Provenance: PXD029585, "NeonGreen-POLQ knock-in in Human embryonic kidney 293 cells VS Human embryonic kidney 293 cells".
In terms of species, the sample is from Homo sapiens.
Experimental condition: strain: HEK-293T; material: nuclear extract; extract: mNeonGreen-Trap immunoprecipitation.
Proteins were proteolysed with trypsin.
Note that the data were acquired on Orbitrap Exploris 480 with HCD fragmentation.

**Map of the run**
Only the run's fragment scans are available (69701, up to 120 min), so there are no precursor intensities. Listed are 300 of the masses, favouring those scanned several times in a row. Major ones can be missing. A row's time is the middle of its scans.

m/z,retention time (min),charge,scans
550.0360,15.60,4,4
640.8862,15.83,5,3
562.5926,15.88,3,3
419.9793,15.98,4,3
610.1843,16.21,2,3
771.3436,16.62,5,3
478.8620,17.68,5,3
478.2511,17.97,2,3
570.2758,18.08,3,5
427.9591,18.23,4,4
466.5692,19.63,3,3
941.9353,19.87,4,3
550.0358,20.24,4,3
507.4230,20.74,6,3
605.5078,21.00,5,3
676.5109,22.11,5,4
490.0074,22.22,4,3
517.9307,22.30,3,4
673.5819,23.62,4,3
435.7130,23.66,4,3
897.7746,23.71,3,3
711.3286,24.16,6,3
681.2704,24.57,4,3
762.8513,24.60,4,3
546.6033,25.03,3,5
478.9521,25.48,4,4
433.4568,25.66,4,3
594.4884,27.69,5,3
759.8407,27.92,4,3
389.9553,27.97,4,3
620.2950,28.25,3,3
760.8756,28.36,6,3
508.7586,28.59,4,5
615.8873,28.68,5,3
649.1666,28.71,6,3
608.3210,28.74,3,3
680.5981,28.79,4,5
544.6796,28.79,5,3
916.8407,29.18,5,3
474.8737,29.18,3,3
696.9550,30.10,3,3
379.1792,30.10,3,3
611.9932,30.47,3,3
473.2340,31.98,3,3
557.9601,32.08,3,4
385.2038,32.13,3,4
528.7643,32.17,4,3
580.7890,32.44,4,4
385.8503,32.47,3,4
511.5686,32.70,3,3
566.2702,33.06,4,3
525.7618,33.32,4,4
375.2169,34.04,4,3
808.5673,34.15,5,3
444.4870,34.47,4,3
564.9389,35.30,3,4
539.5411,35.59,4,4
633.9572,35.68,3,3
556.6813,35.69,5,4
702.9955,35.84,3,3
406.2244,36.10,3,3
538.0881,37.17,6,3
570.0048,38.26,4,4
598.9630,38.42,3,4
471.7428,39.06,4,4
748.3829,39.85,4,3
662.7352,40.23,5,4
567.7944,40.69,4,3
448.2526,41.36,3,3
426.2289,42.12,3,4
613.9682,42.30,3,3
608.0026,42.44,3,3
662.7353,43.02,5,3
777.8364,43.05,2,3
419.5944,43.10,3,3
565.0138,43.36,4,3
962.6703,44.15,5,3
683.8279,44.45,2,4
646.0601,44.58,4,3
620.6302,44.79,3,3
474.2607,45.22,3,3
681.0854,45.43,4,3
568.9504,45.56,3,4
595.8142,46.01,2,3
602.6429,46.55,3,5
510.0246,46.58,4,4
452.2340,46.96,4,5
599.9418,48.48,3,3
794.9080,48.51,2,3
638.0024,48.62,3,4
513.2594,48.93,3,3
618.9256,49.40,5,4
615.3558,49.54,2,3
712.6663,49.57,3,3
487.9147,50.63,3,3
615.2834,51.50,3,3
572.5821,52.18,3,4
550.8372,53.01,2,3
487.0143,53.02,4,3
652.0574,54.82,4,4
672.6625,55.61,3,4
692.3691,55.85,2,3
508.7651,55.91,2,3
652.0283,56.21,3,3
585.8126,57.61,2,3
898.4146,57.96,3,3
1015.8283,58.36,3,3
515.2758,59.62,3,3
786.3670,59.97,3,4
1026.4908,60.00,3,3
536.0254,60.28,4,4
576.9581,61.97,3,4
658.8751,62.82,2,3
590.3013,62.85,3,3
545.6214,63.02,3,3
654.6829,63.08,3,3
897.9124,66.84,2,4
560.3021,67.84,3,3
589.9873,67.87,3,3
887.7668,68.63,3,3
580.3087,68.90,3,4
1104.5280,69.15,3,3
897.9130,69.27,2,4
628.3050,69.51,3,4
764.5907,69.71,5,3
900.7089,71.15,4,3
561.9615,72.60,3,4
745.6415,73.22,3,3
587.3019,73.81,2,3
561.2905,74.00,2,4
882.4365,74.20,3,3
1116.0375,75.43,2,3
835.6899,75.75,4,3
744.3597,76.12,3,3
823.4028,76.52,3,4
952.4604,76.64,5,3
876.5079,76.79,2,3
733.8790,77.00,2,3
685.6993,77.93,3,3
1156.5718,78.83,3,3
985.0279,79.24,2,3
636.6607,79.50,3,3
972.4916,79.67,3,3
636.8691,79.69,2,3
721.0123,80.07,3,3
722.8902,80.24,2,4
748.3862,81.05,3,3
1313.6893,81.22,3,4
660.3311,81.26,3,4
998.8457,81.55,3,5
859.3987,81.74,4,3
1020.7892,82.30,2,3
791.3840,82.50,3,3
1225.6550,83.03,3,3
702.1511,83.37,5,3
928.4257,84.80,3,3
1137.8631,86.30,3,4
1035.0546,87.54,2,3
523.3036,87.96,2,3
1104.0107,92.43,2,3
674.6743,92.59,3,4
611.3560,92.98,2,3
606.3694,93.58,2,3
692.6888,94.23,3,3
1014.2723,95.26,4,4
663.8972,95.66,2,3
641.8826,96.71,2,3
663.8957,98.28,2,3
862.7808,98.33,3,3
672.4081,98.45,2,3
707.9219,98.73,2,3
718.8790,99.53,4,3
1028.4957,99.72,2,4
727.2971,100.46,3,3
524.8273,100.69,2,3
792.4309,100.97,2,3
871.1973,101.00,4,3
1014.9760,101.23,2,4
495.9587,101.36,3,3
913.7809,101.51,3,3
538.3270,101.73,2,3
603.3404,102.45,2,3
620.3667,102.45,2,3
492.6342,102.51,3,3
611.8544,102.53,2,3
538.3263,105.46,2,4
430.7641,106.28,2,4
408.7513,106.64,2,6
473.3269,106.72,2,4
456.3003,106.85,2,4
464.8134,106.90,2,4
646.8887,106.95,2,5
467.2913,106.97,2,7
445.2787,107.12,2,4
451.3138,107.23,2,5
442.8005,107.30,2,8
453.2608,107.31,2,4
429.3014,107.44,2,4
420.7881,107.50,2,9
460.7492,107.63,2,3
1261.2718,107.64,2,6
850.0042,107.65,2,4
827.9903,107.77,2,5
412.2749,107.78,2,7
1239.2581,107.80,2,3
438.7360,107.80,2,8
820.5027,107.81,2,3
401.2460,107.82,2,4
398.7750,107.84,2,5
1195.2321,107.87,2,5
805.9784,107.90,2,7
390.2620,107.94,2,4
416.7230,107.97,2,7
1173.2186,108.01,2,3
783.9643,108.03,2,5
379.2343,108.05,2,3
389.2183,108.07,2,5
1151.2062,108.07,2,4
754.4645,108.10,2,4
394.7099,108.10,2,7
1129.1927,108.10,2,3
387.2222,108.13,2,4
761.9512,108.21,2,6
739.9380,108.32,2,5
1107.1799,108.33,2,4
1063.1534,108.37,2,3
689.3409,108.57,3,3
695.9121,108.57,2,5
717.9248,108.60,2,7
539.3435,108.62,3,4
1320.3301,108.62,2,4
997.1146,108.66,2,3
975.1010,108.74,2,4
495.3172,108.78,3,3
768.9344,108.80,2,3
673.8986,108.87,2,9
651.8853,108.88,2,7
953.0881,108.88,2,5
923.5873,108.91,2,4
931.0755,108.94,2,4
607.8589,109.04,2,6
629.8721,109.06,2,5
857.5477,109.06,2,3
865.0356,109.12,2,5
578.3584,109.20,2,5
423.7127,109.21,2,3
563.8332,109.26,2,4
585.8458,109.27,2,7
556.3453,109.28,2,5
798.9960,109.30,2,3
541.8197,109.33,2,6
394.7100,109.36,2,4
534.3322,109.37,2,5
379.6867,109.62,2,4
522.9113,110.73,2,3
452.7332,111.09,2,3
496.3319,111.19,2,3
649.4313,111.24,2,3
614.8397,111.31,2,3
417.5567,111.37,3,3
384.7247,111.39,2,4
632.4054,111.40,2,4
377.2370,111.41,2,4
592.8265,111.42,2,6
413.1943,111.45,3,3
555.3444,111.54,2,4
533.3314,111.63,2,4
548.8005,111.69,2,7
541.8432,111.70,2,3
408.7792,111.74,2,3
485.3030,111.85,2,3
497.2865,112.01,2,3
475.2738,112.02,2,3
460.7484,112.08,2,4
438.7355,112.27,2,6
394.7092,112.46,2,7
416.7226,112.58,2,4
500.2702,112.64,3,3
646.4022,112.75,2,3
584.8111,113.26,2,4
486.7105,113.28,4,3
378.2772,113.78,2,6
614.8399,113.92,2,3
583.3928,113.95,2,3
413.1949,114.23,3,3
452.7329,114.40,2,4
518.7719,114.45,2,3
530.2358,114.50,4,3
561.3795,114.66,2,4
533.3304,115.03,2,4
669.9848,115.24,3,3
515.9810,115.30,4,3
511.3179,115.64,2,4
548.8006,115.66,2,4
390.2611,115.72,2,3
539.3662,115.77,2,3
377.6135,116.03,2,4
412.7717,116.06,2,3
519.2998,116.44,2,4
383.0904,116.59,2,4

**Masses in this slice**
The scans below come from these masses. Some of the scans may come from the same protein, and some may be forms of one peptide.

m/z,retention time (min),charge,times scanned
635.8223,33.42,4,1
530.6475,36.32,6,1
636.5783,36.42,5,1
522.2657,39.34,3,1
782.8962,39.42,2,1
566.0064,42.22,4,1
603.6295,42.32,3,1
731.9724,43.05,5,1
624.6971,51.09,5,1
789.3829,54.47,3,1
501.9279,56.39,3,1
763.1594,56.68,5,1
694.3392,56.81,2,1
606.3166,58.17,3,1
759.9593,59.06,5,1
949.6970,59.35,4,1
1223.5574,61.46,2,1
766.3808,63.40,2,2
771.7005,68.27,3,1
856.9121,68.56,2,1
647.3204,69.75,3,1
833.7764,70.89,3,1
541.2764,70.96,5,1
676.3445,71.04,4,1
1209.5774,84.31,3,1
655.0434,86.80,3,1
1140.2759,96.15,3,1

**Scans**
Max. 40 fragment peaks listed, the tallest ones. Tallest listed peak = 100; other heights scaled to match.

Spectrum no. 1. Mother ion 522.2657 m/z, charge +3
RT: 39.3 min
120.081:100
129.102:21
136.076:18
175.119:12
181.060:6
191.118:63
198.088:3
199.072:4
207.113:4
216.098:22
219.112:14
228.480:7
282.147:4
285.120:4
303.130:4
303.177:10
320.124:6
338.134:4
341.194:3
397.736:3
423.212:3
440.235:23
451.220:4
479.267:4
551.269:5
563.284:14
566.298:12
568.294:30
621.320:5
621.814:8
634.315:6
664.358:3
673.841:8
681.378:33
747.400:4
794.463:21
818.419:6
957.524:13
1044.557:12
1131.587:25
Likeliest peptide: AFSQSSYLIQHQR [99%]
Source protein: Endothelial zinc finger protein induced by tumor necrosis factor alpha (ZNF71, Q9NQZ8)
Peak labels: imm(F) 120.08, a2 191.12, y5 681.38, y4 568.29, y9 1131.59, y3 440.24, int SQ 216.10, y6 794.46, imm(Y) 136.08, b2 219.11, y7 957.52, y1 175.12, y9(2+) 566.30, y8 1044.56, y2 303.18, y11(2+) 673.84, y10-17(2+) 621.81, int SSY-18 320.12, y10-18(2+) 621.32, y4-17 551.27, int SSY 338.13, int SQS 303.13, y7(2+) 479.27, int SSYL 451.22, int SQS-18 285.12, y6(2+) 397.74, y3-17 423.21, int SQ-18 198.09, y5(2+) 341.19

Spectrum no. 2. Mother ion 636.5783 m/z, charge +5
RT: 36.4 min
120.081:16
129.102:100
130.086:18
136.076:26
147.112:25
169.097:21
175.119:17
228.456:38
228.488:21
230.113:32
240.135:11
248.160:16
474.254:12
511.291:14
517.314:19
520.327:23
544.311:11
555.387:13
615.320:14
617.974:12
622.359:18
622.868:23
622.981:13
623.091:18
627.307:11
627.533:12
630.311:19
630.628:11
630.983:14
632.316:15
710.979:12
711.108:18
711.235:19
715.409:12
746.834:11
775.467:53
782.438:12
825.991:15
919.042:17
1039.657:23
Likeliest peptide: TQKPPQKPAPAVVSVTPAVKDPLVKKPETK [90%]
Source protein: Integrator complex subunit 12 (INTS12, Q96CB8)
Peak labels: y1-18 129.10, y14(2+) 775.47, b2 230.11, y1 147.11, y9 1039.66, y9(2+) 520.33, y14(3+) 517.31, y1-17 130.09, b12(2+) 622.36, y17(2+) 919.04, y2 248.16, y15(2+) 825.99, b14(2+) 715.41, y4 474.25, int APA 240.14

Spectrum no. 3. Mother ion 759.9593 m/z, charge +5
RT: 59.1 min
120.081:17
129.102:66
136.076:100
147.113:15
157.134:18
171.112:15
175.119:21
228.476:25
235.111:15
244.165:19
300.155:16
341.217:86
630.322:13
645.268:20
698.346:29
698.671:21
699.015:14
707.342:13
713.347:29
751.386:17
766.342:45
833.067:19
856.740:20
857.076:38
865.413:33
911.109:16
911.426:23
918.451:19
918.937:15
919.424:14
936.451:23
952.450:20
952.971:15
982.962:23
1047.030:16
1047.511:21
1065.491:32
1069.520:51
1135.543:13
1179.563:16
Likeliest peptide: VKDEYMVAEYAVEMPHSSVGGSHLEDASGEIHPPK [90%]
Source protein: Zinc finger protein 148 (ZNF148, Q9UQR1)
Peak labels: imm(Y) 136.08, y3 341.22, y1-18 129.10, y21(2+) 1069.52, b6 766.34, y25(3+) isotope 857.08, b7 865.41, b9 1065.49, y21(3+) 713.35, b8 936.45, y25(3+) 856.74, y19(2+) 952.45, y24(3+) 833.07, y2 244.17, y11 1179.56, int VAE 300.16, y1 147.11, y3(2+) 171.11, b8-17 919.42

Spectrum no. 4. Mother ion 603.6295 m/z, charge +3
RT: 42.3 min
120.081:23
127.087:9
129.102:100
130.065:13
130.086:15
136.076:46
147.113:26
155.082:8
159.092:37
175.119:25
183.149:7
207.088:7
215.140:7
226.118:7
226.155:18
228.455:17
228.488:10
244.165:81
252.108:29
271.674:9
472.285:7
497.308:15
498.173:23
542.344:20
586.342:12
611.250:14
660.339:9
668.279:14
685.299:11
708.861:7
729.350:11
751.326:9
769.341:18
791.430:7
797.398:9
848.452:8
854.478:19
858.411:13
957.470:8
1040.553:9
Likeliest peptide: HNMDIGTWDNKGPVPK [99%]
Source protein: YTH domain-containing family protein 1 (YTHDF1, Q9BYJ9)
Peak labels: y1-18 129.10, y2 244.17, imm(W) 159.09, b2 252.11, y1 147.11, b4 498.17, y8 854.48, b7 769.34, y2-18 226.16, y5 497.31, y1-17 130.09, b5 611.25, b6 668.28, b12(2+) 685.30, b7-18 751.33, int GP-28 127.09, y9 1040.55, int GP 155.08

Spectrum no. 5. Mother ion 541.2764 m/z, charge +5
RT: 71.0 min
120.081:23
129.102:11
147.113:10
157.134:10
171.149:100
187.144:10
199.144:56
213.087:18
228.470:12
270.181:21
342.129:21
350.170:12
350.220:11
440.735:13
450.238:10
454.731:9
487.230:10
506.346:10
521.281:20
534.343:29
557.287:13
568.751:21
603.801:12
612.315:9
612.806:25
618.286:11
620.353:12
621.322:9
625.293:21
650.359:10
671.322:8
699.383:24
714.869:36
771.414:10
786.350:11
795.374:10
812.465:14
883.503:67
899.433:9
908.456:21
Likeliest peptide: SNHDKNVIPDEVLQTLLDHYSHK [90%]
Source protein: Zinc finger protein 148 (ZNF148, Q9UQR1)
Peak labels: y10-17(2+) 612.81, b11(2+) 625.29, b8 908.46, int PDE 342.13, y9(2+) 557.29, y1-18 129.10, y6 786.35, y1 147.11, b7 795.37, y10-18(2+) 612.32, y7 899.43, y10(2+) 621.32, b8(2+) 454.73, y5 671.32
Further peaks fit a co-eluting peptide: VVAIVLHPFS (2+, m/z 541.32): b2 199.14, b3 270.18, y3 350.17, y4 487.23, y6 699.38, y7 812.47, y8 883.50

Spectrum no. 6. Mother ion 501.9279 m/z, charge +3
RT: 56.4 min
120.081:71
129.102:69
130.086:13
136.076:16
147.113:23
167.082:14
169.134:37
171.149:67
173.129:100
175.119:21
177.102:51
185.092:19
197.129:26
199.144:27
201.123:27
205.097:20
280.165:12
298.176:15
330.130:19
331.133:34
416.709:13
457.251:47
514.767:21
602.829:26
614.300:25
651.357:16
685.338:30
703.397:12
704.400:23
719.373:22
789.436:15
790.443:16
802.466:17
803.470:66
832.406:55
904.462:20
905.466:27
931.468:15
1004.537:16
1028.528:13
Likeliest peptide: GFLSAPVFAGTHSGR [99%]
Source protein: Homeobox protein Hox-D13 (HOXD13, P35453)
Peak labels: imm(F) 120.08, y8 832.41, a2 177.10, y7 685.34, y6 614.30, y10(2+) 514.77, y1 175.12, b2 205.10, y9 931.47, y10 1028.53, y8(2+) 416.71

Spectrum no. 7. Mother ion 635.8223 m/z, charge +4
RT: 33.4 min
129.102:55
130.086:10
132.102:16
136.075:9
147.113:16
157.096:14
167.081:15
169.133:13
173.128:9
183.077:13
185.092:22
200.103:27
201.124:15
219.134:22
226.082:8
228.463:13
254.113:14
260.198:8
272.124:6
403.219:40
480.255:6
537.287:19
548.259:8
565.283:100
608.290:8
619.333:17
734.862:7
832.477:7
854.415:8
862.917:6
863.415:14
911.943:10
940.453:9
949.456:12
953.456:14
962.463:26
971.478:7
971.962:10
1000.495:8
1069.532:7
Likeliest peptide: AQTQSPHLHPHPHPSTSTPVPSSI [90%]
Source protein: Homeobox protein Hox-A4 (HOXA4, Q00056)
Peak labels: y4 403.22, b2 200.10, b18-18(2+) 962.46, y2 219.13, y1 132.10, y2-18 201.12, int PSS-18 254.11, b2-17 183.08, b17-18(2+) 911.94, b9 1000.50, b18(2+) 971.48, b13(2+) 734.86, b20(2+) 1069.53, int PSS 272.12

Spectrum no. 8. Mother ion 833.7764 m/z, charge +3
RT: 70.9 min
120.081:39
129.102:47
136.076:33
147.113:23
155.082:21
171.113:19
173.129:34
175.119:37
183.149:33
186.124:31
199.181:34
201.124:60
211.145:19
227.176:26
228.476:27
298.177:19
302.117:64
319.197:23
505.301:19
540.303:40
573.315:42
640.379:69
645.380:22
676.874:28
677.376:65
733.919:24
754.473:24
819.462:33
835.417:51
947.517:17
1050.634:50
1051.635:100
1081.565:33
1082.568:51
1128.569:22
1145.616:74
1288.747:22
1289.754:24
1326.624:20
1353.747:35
Likeliest peptide: ILPISLEPSSSTEPTQSNLSVTAK [90%]
Source protein: Probable RNA-binding protein 18 (RBM18, Q96H35)
Peak labels: y11 1145.62, y2-17 201.12, y1-18 129.10, y11(2+) 573.32, int PISLE 540.30, a2 199.18, y8 819.46, b2 227.18, y3 319.20, y1 147.11, int PIS 298.18, y5 505.30, y9 947.52

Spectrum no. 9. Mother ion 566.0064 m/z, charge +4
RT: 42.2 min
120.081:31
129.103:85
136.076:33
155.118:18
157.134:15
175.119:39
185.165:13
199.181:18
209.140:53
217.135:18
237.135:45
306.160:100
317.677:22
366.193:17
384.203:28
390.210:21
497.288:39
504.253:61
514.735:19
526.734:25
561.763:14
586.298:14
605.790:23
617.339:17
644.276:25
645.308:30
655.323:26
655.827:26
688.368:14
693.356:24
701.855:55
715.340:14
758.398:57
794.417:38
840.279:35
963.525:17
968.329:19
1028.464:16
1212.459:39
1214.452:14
Likeliest peptide: HVFIHTGEKPFQCS(-h2o)QCDM(ox)R [20%]; or HVFIHTGEKPFQCSQCD(-h2o)M(ox)R [15%]
The site of the modification is ambiguous.
Source protein: Zinc finger protein 148 (ZNF148, Q9UQR1), if the peptide is right
Peak labels (best match): a2 209.14, b2 237.14, y1 175.12, y10 1212.46, b4 497.29, y7 840.28, imm(F) 120.08, b3 384.20, b5(2+) 317.68, b3-18 366.19

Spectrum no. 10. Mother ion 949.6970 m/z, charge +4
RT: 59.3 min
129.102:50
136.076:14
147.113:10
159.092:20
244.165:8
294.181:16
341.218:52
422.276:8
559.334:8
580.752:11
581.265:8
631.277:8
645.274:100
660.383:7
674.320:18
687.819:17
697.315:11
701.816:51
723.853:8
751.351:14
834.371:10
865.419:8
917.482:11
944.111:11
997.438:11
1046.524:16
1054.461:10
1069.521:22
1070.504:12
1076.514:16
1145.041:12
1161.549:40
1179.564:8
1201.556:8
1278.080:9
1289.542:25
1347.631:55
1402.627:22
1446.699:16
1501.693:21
The same neutral mass as scan 3, in a different charge state and at about the same time. The peaks in common include scan 3's b7, y1, y2, y3, y11 and y21(2+).
Likeliest peptide: VKDEYMVAEYAVEMPHSSVGGSHLEDASGEIHPPK [60%]
Source protein: Zinc finger protein 148 (ZNF148, Q9UQR1), if the peptide is right
Peak labels: y3 341.22, y1-18 129.10, y11-18 1161.55, y21(2+) 1069.52, imm(Y) 136.08, y9-18 917.48, y1 147.11, y11 1179.56, b7 865.42, y2 244.17

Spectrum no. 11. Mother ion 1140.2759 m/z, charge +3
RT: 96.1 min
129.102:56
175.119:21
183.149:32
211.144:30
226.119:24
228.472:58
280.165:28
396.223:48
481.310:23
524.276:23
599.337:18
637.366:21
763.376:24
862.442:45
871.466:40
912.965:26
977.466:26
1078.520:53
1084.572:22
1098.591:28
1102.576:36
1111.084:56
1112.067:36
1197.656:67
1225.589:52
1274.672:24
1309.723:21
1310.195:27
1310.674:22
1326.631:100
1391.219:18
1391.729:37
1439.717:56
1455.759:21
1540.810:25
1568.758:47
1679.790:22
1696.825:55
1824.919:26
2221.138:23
Likeliest peptide: LPQGLQYALNVPISVKQEITFTDVSEQLMR with an M+1 precursor [95%]
Source protein: Zinc finger protein 148 (ZNF148, Q9UQR1)
Peak labels: y11 1326.63, b11 1197.66, y12 1439.72, y19(2+) 1111.08, y14 1696.83, y9 1078.52, y10 1225.59, b4 396.22, y13 1568.76, y7 862.44, b8 871.47, y24(2+) isotope 1391.73, y19-17(2+) 1102.58, a2 183.15, b2 211.14, b10 1098.59, y8 977.47, y15(2+) 912.97, y15 1824.92, y6 763.38, int PQ 226.12, y19 2221.14, y14-17 1679.79, y1 175.12, b6 637.37, y24(2+) 1391.22

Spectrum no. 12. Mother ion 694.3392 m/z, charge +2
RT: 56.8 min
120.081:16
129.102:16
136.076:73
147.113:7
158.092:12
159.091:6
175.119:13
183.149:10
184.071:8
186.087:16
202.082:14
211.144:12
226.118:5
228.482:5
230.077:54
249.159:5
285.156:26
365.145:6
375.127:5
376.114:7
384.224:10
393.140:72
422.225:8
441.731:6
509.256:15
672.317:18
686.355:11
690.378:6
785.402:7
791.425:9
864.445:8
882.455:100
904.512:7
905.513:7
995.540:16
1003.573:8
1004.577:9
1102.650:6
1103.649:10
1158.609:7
Likeliest peptide: NDYLPLYSSSTK [99%]
Source protein: Zinc finger protein 148 (ZNF148, Q9UQR1)
Peak labels: y8 882.46, imm(Y) 136.08, b3 393.14, b2 230.08, y6 672.32, y1-18 129.10, y9 995.54, y5 509.26, a2 202.08, int LP 211.14, int LP-28 183.15, y8-18 864.45, y4 422.23, b3-17 376.11, y10 1158.61, y7 785.40, y1 147.11, a3 365.15, y8(2+) 441.73, b3-18 375.13

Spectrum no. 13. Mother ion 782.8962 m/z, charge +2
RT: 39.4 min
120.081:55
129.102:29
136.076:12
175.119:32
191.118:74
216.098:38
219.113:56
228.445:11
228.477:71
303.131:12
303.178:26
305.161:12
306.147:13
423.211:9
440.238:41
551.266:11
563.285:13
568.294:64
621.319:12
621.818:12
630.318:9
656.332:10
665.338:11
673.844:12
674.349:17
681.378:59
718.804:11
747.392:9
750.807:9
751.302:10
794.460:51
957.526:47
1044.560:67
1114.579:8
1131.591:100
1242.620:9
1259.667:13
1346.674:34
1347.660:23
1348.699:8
The same neutral mass as scan 1, in a different charge state and at about the same time. The peaks in common include that scan's y3, y4, y5, y6, y7, y8, y9 and y11(2+).
Likeliest peptide: AFSQSSYLIQHQR [99%]
Source protein: Endothelial zinc finger protein induced by tumor necrosis factor alpha (ZNF71, Q9NQZ8)
Peak labels: y9 1131.59, a2 191.12, y8 1044.56, y4 568.29, y5 681.38, b2 219.11, imm(F) 120.08, y6 794.46, y7 957.53, y3 440.24, int SQ 216.10, y11 1346.67, y1 175.12, y2 303.18, y11(2+) isotope 674.35, y10 1259.67, b3 306.15, y10-17(2+) 621.82, y10-18(2+) 621.32, y11(2+) 673.84, int SQS 303.13, imm(Y) 136.08, y11-17(2+) 665.34, y4-17 551.27, y10-17 1242.62, y3-17 423.21, y9-17 1114.58

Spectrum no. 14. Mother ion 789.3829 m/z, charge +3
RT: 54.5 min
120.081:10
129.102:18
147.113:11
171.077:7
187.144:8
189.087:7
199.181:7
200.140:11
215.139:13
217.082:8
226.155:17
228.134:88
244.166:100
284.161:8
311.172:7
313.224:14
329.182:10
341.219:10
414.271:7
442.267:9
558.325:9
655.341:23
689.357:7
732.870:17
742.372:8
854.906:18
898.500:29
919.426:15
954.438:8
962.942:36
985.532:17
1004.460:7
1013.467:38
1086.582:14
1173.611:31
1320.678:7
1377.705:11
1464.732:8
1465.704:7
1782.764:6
Likeliest peptide: GGLLTSEEDSGFSTSPKDNSLPK [99%]
Source protein: Zinc finger protein 148 (ZNF148, Q9UQR1)
Peak labels: y2 244.17, b3 228.13, y19(2+) 1013.47, y18(2+) 962.94, y11 1173.61, y8 898.50, y6-18 655.34, y1-18 129.10, y16(2+) 854.91, y9 985.53, y2-18 226.16, y14(2+) 732.87, y17(2+) 919.43, y10 1086.58, a4 313.22, int LT 215.14, y13 1377.71, y1 147.11, a3 200.14, imm(F) 120.08, b4 341.22, y5 558.33, b5 442.27, int LT-28 187.14, y18-17(2+) 954.44, y14 1464.73, int SE 217.08, int TS 189.09, int TS-18 171.08, y19-18(2+) 1004.46, y12 1320.68, y13(2+) 689.36, a5 414.27

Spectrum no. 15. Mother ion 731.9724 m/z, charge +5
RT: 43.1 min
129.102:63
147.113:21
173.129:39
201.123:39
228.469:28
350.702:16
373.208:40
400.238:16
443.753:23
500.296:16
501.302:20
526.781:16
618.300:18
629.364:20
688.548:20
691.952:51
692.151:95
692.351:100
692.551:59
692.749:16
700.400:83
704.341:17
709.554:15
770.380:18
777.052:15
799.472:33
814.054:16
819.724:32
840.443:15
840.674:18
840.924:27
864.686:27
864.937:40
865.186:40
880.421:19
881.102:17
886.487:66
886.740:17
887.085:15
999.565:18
Likeliest peptide: no confident match

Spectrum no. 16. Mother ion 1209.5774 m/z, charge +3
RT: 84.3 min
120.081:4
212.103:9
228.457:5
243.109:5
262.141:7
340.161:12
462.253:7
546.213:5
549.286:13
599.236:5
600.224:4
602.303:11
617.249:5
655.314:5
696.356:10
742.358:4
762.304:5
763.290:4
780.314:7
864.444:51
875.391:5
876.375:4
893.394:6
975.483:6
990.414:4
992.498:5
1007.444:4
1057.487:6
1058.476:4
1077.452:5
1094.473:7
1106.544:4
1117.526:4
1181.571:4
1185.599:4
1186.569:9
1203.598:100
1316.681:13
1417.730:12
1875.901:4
Likeliest peptide: TSQNDAYLNSPSLNFVTDNQTLPNQPAFSSIDK [99%]
Source protein: Zinc finger protein 148 (ZNF148, Q9UQR1)
Peak labels: y11 1203.60, y8 864.44, y5 549.29, y12 1316.68, int PNQ 340.16, y13 1417.73, y11(2+) 602.30, y6 696.36, int PN 212.10, y11-17 1186.57, y2 262.14, b10 1094.47, b7 780.31, y4 462.25, y9-17 975.48, b8 893.39, b5 546.21, b6 617.25, b7-18 762.30, int QN 243.11, b8-18 875.39, int PNQPAF 655.31, b10-17 1077.45, y9 992.50, b6-18 599.24, y10 1106.54, b8-17 876.38, y17 1875.90, b7-17 763.29, imm(F) 120.08, b6-17 600.22, b9 1007.44, b9-17 990.41

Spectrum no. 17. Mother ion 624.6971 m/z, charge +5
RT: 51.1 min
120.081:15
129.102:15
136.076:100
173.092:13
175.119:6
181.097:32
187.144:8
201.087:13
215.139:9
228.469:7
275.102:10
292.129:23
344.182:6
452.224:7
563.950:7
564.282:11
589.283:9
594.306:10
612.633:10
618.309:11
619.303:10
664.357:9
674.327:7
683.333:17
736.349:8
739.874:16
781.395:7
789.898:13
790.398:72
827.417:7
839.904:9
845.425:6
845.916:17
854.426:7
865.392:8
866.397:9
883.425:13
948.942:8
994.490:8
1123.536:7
Likeliest peptide: AEAQPVHQAYQMSSFEQPFRAPYHGSR [90%]
Source protein: Zinc finger protein 148 (ZNF148, Q9UQR1)
Peak labels: imm(Y) 136.08, imm(F) 120.08, a2 173.09, b2 201.09, y15(2+) 883.43, y10(2+) 594.31, y15(3+) 589.28, y14(2+) 839.90, y16(2+) 948.94, y1 175.12

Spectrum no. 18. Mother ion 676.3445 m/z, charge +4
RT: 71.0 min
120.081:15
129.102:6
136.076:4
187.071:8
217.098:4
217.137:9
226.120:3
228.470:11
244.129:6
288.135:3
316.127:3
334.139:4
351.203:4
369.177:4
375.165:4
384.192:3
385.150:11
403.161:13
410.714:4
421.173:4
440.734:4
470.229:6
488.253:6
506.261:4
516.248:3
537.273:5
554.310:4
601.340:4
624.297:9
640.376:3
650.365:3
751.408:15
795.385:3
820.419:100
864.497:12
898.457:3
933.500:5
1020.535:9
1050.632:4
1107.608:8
Likeliest peptide: SNHDKNVIPDEVLQTLLDHYSHK [60%]
Source protein: Zinc finger protein 148 (ZNF148, Q9UQR1), if the peptide is right
Peak labels: y1-18 129.10, imm(Y) 136.08, y4-18 516.25, b7 795.39
Further peaks fit a co-eluting peptide: EGFSIPVSADGFK (2+, m/z 677.34): b2 187.07, b3 334.14, y3 351.20, b4 421.17, y6 624.30, y8 820.42, y9 933.50, y10 1020.54

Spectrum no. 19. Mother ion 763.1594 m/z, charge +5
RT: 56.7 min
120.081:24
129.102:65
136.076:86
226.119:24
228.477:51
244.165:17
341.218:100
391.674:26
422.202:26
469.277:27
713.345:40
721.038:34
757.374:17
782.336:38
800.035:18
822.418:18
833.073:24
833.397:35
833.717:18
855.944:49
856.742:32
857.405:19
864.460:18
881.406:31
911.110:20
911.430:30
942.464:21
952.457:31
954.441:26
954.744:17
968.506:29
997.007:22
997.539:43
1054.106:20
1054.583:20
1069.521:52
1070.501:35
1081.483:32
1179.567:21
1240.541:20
Against scan 3, the neutral mass is about 16.00 Da heavier. Recurring here: scan 3's y2, y3, y11, y21(2+), y21(3+), y24(3+) and y25(3+). Moved by the same mass: that scan's b6 to 782.34, b7 to 881.41, b8 to 952.46, b9 to 1081.48.
Likeliest peptide: VKDEYM(ox)VAEYAVEMPHSSVGGSHLEDASGEIHPPK [90%]
Source protein: Zinc finger protein 148 (ZNF148, Q9UQR1)
Peak labels: y3 341.22, imm(Y) 136.08, y1-18 129.10, y21(2+) 1069.52, y21(3+) 713.35, b6 782.34, b9 1081.48, y25(3+) 856.74, b7 881.41, b8 952.46, b6(2+) 391.67, y24(3+) 833.07, y11 1179.57, y26(3+) 911.11, y23(3+) 800.04, y8 864.46, y2 244.17

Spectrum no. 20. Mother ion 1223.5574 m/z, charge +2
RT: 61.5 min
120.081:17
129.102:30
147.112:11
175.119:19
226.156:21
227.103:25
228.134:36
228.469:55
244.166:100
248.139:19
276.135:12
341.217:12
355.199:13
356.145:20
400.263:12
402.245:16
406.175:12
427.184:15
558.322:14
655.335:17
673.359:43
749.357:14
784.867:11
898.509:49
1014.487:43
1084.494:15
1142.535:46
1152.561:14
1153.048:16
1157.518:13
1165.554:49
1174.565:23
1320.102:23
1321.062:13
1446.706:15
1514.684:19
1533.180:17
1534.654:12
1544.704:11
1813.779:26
Against scan 14, the neutral mass is about 79.97 Da heavier. The peaks in common include scan 14's b3, b4, y1, y2, y5 and y8. Shifted by that mass: that scan's y14 to 1544.70.
Likeliest peptide: GGLLTSEEDSGFSTS(ph)PKDNSLPK [75%]; or GGLLTSEEDSGFS(ph)TSPKDNSLPK [10%]
The site of the modification is ambiguous.
Source protein: Zinc finger protein 148 (ZNF148, Q9UQR1)
Peak labels (best match): y2 244.17, y8 898.51, y6 673.36, b3 228.13, y1-18 129.10, prec-98(2+) 1174.57, y2-18 226.16, y6-18 655.34, imm(F) 120.08, y14-98 1446.71, y5 558.32, y21-18(2+) 1157.52, b4 341.22, y14 1544.70, y1 147.11

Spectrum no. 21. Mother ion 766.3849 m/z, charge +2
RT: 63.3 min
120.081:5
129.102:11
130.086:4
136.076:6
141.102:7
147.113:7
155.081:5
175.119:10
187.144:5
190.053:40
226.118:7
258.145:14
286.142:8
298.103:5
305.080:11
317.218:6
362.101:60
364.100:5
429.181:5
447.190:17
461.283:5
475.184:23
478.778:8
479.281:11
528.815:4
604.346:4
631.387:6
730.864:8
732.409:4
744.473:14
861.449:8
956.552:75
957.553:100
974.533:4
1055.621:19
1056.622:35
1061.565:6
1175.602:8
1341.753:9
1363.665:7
Likeliest peptide: APGMNSLEQGMVGLK [90%]
Source protein: YTH domain-containing family protein 1 (YTHDF1, Q9BYJ9)
Peak labels: y1-18 129.10, y14(2+) 730.86, y11 1175.60, y8 861.45, b3 226.12, y13 1363.67, y1 147.11, a2 141.10, y3 317.22, y10 1061.57, y9 974.53, y6 604.35, y7 732.41, y1-17 130.09

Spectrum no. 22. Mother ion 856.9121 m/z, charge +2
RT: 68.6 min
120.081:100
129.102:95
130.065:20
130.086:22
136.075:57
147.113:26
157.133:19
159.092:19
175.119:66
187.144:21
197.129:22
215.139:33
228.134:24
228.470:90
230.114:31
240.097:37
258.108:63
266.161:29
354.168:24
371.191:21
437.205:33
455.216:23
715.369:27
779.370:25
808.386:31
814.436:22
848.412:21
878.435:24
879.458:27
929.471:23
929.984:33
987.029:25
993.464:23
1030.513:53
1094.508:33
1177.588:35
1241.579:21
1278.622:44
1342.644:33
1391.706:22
Likeliest peptide: QEITFTDVSEQLM(ox)R [99%]
Source protein: Zinc finger protein 148 (ZNF148, Q9UQR1)
Peak labels: imm(F) 120.08, y1 175.12, b2 258.11, y9-64 1030.51, y11-64 1278.62, b2-18 240.10, y10-64 1177.59, y11 1342.64, y9 1094.51, a2 230.11, y6-64 715.37, y6 779.37, b3-17 354.17, y7 878.44, y8 993.46, y8-64 929.47, b4-17 455.22, y7-64 814.44, y12-64 1391.71, b3 371.19, y10 1241.58

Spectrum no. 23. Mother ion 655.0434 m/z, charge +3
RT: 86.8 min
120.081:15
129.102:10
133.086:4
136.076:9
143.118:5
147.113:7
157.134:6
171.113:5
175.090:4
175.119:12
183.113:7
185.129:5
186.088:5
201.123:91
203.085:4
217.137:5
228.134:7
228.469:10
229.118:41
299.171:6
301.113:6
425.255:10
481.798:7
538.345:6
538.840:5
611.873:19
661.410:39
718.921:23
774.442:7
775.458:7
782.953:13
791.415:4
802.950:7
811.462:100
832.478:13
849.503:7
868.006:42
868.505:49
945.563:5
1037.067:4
Likeliest peptide: DLLGQDVFLIGPPGPLRR [99%]
Source protein: von Willebrand factor A domain-containing protein 8 (VWA8, A3KMH1)
Peak labels: y15(2+) 811.46, a2 201.12, y16(2+) isotope 868.51, y16(2+) 868.01, b2 229.12, y12(2+) 661.41, y13(2+) 718.92, y11(2+) 611.87, imm(F) 120.08, y8-17 832.48, y14(2+) 782.95, y1 175.12, y8(2+) 425.26, y7-17 775.46, y14-17(2+) 774.44, y8 849.50, y15-17(2+) 802.95, y9(2+) 481.80, y10(2+) 538.35, int LGQ 299.17, int GQD 301.11, int LG-28 143.12, int LG 171.11, int GQ 186.09, y9-17 945.56

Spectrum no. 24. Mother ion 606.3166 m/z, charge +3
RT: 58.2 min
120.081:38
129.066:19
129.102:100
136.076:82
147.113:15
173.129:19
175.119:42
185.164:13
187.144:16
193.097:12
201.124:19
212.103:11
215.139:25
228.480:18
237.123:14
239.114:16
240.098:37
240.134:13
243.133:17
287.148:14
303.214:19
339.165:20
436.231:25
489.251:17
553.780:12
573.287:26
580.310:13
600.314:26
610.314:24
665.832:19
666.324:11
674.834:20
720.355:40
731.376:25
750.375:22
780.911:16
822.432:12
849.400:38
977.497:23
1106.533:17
Likeliest peptide: QQVLELEKEFHFNR [99%]
Source protein: Homeobox protein Hox-A4 (HOXA4, Q00056) (or a close relative)
Peak labels: y1 175.12, y5 720.36, y6 849.40, imm(F) 120.08, b2-17 240.10, prec-18(3+) 600.31, y4 573.29, y11(2+) 731.38, int LE-28 215.14, y3 436.23, y9(2+) 610.31, y7 977.50, y10(2+) 674.83, b3-17 339.17, y10-18(2+) 665.83, y8 1106.53, int LE 243.13, y7(2+) 489.25, b2-18 239.11, y12(2+) 780.91, y4(2+) 287.15, b5-18 580.31, b7-18 822.43, y10-17(2+) 666.32

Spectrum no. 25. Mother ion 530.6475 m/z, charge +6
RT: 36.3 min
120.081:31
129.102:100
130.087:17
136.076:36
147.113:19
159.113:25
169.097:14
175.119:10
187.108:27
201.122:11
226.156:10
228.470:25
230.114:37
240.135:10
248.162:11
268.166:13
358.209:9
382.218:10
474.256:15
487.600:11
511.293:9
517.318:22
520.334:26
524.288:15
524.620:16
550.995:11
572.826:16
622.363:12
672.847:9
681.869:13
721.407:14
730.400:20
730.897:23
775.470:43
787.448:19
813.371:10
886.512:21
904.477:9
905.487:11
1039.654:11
Same neutral mass as scan 2, in a different charge state and at about the same time. Shared peaks include that scan's b12(2+), y1, y2, y4, y9, y9(2+), y14(2+) and y14(3+).
Likeliest peptide: TQKPPQKPAPAVVSVTPAVKDPLVKKPETK [90%]
Source protein: Integrator complex subunit 12 (INTS12, Q96CB8)
Peak labels: y1-18 129.10, y14(2+) 775.47, b2 230.11, y9(2+) 520.33, y14(3+) 517.32, y1 147.11, y1-17 130.09, b11(2+) 572.83, y4 474.26, int PAV 268.17, b12(2+) 622.36, y9 1039.65, y15(3+) 551.00, y2 248.16, int APA 240.14, b11(3+) 382.22, b3 358.21

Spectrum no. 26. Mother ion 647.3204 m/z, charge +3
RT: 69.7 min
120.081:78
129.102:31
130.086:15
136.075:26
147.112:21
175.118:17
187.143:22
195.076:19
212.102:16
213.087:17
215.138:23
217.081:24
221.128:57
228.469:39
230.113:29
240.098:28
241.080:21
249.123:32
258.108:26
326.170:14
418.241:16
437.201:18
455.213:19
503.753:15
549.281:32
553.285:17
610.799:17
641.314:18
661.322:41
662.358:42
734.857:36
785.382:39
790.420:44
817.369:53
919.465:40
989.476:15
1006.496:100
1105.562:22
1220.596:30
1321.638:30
Relative to scan 22, this peptide measures about 227.13 Da heavier. The peaks in common include that scan's b2. Shifted by that mass: scan 22's y6 to 1006.50 (y8 here), y7 to 1105.56 (y9 here), y8 to 1220.60 (y10 here), y9 to 1321.64 (y11 here).
Likeliest peptide: QEITFTDVSEQLMRDK [99%]
Source protein: Zinc finger protein 148 (ZNF148, Q9UQR1)
Peak labels: y8 1006.50, imm(F) 120.08, int TF-28 221.13, b7-18 817.37, y6 790.42, y5 662.36, y11(2+) 661.32, y7 919.47, y13(2+) 785.38, y12(2+) 734.86, y4 549.28, int TF 249.12, y1-18 129.10, y11 1321.64, y10 1220.60, a2 230.11, b2-18 240.10, b2 258.11, int TD 217.08, int IT 215.14, y9 1105.56, int IT-28 187.14, y1 147.11, b2-17 241.08, b4-17 455.21, prec-18(3+) 641.31, y9(2+) 553.29, y10(2+) 610.80, y3 418.24, y1-17 130.09, y8(2+) 503.75, y8-17 989.48

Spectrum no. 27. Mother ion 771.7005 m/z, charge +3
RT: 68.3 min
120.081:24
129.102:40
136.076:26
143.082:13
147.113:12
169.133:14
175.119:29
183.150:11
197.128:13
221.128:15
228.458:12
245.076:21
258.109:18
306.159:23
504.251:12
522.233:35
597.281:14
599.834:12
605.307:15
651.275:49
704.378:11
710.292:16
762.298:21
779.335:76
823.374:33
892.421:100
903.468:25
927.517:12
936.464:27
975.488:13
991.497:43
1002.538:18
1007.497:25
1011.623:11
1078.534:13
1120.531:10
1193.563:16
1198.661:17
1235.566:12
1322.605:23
Likeliest peptide: SMPHQEILAADEVLQESEMR [99%]
Source protein: Zinc finger protein 148 (ZNF148, Q9UQR1)
Peak labels: y7 892.42, y6 779.34, y5 651.28, y8 991.50, y4 522.23, b7 823.37, y1 175.12, b8 936.46, b9 1007.50, b12 1322.61, y2 306.16, int DE 245.08, int QE 258.11, b6 710.29, b11 1193.56, int PHQEI 605.31, b11(2+) 597.28, b10 1078.53, int AA 143.08, b9(2+) 504.25, y10 1235.57, y9 1120.53

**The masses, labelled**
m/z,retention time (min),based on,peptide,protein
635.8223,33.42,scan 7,AQTQSPHLHPHPHPSTSTPVPSSI,HOXA4
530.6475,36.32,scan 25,TQKPPQKPAPAVVSVTPAVKDPLVKKPETK,INTS12
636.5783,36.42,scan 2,TQKPPQKPAPAVVSVTPAVKDPLVKKPETK,INTS12
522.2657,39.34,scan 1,AFSQSSYLIQHQR,ZNF71
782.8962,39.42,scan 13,AFSQSSYLIQHQR,ZNF71
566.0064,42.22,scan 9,HVFIHTGEKPFQCS(-h2o)QCDM(ox)R (only a guess),"ZNF148, if the peptide is right"
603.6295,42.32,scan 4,HNMDIGTWDNKGPVPK,YTHDF1
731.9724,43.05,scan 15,unknown,-
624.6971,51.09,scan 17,AEAQPVHQAYQMSSFEQPFRAPYHGSR,ZNF148
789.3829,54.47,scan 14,GGLLTSEEDSGFSTSPKDNSLPK,ZNF148
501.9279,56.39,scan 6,GFLSAPVFAGTHSGR,HOXD13
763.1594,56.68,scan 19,VKDEYM(ox)VAEYAVEMPHSSVGGSHLEDASGEIHPPK,ZNF148
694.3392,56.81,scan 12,NDYLPLYSSSTK,ZNF148
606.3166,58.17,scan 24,QQVLELEKEFHFNR,HOXA4 (or a close relative)
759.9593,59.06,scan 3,VKDEYMVAEYAVEMPHSSVGGSHLEDASGEIHPPK,ZNF148
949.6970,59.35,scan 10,VKDEYMVAEYAVEMPHSSVGGSHLEDASGEIHPPK (uncertain),"ZNF148, if the peptide is right"
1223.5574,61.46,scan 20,GGLLTSEEDSGFSTS(ph)PKDNSLPK (site uncertain),ZNF148
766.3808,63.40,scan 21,APGMNSLEQGMVGLK,YTHDF1
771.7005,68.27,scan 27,SMPHQEILAADEVLQESEMR,ZNF148
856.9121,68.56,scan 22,QEITFTDVSEQLM(ox)R,ZNF148
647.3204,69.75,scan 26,QEITFTDVSEQLMRDK,ZNF148
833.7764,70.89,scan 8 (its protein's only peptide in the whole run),ILPISLEPSSSTEPTQSNLSVTAK,RBM18 (rests on one peptide)
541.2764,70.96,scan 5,SNHDKNVIPDEVLQTLLDHYSHK,ZNF148
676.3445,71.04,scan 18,SNHDKNVIPDEVLQTLLDHYSHK (uncertain),"ZNF148, if the peptide is right"
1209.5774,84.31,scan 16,TSQNDAYLNSPSLNFVTDNQTLPNQPAFSSIDK,ZNF148
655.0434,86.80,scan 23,DLLGQDVFLIGPPGPLRR,VWA8
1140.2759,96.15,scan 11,LPQGLQYALNVPISVKQEITFTDVSEQLMR with an M+1 precursor,ZNF148

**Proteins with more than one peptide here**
- Scans 3, 5, 11, 12, 14, 16, 17, 19, 20, 22, 26 and 27: 10 peptides of Zinc finger protein 148 (ZNF148, Q9UQR1). These scans cover residues 51-70, 100-131, 292-314, 343-389, 529-551, 616-648 and 715-741 of its 794 residues. Scans 9, 10 and 18 may belong here too.
- Scans 4 and 21: 2 peptides of YTH domain-containing family protein 1 (YTHDF1, Q9BYJ9). These scans cover residues 177-191 and 267-282 of its 559 residues.
- Scans 7 and 24: 2 peptides of Homeobox protein Hox-A4 (HOXA4, Q00056). These scans cover residues 225-238 and 297-320 of its 320 residues. 1 of the peptides could also come from a close relative.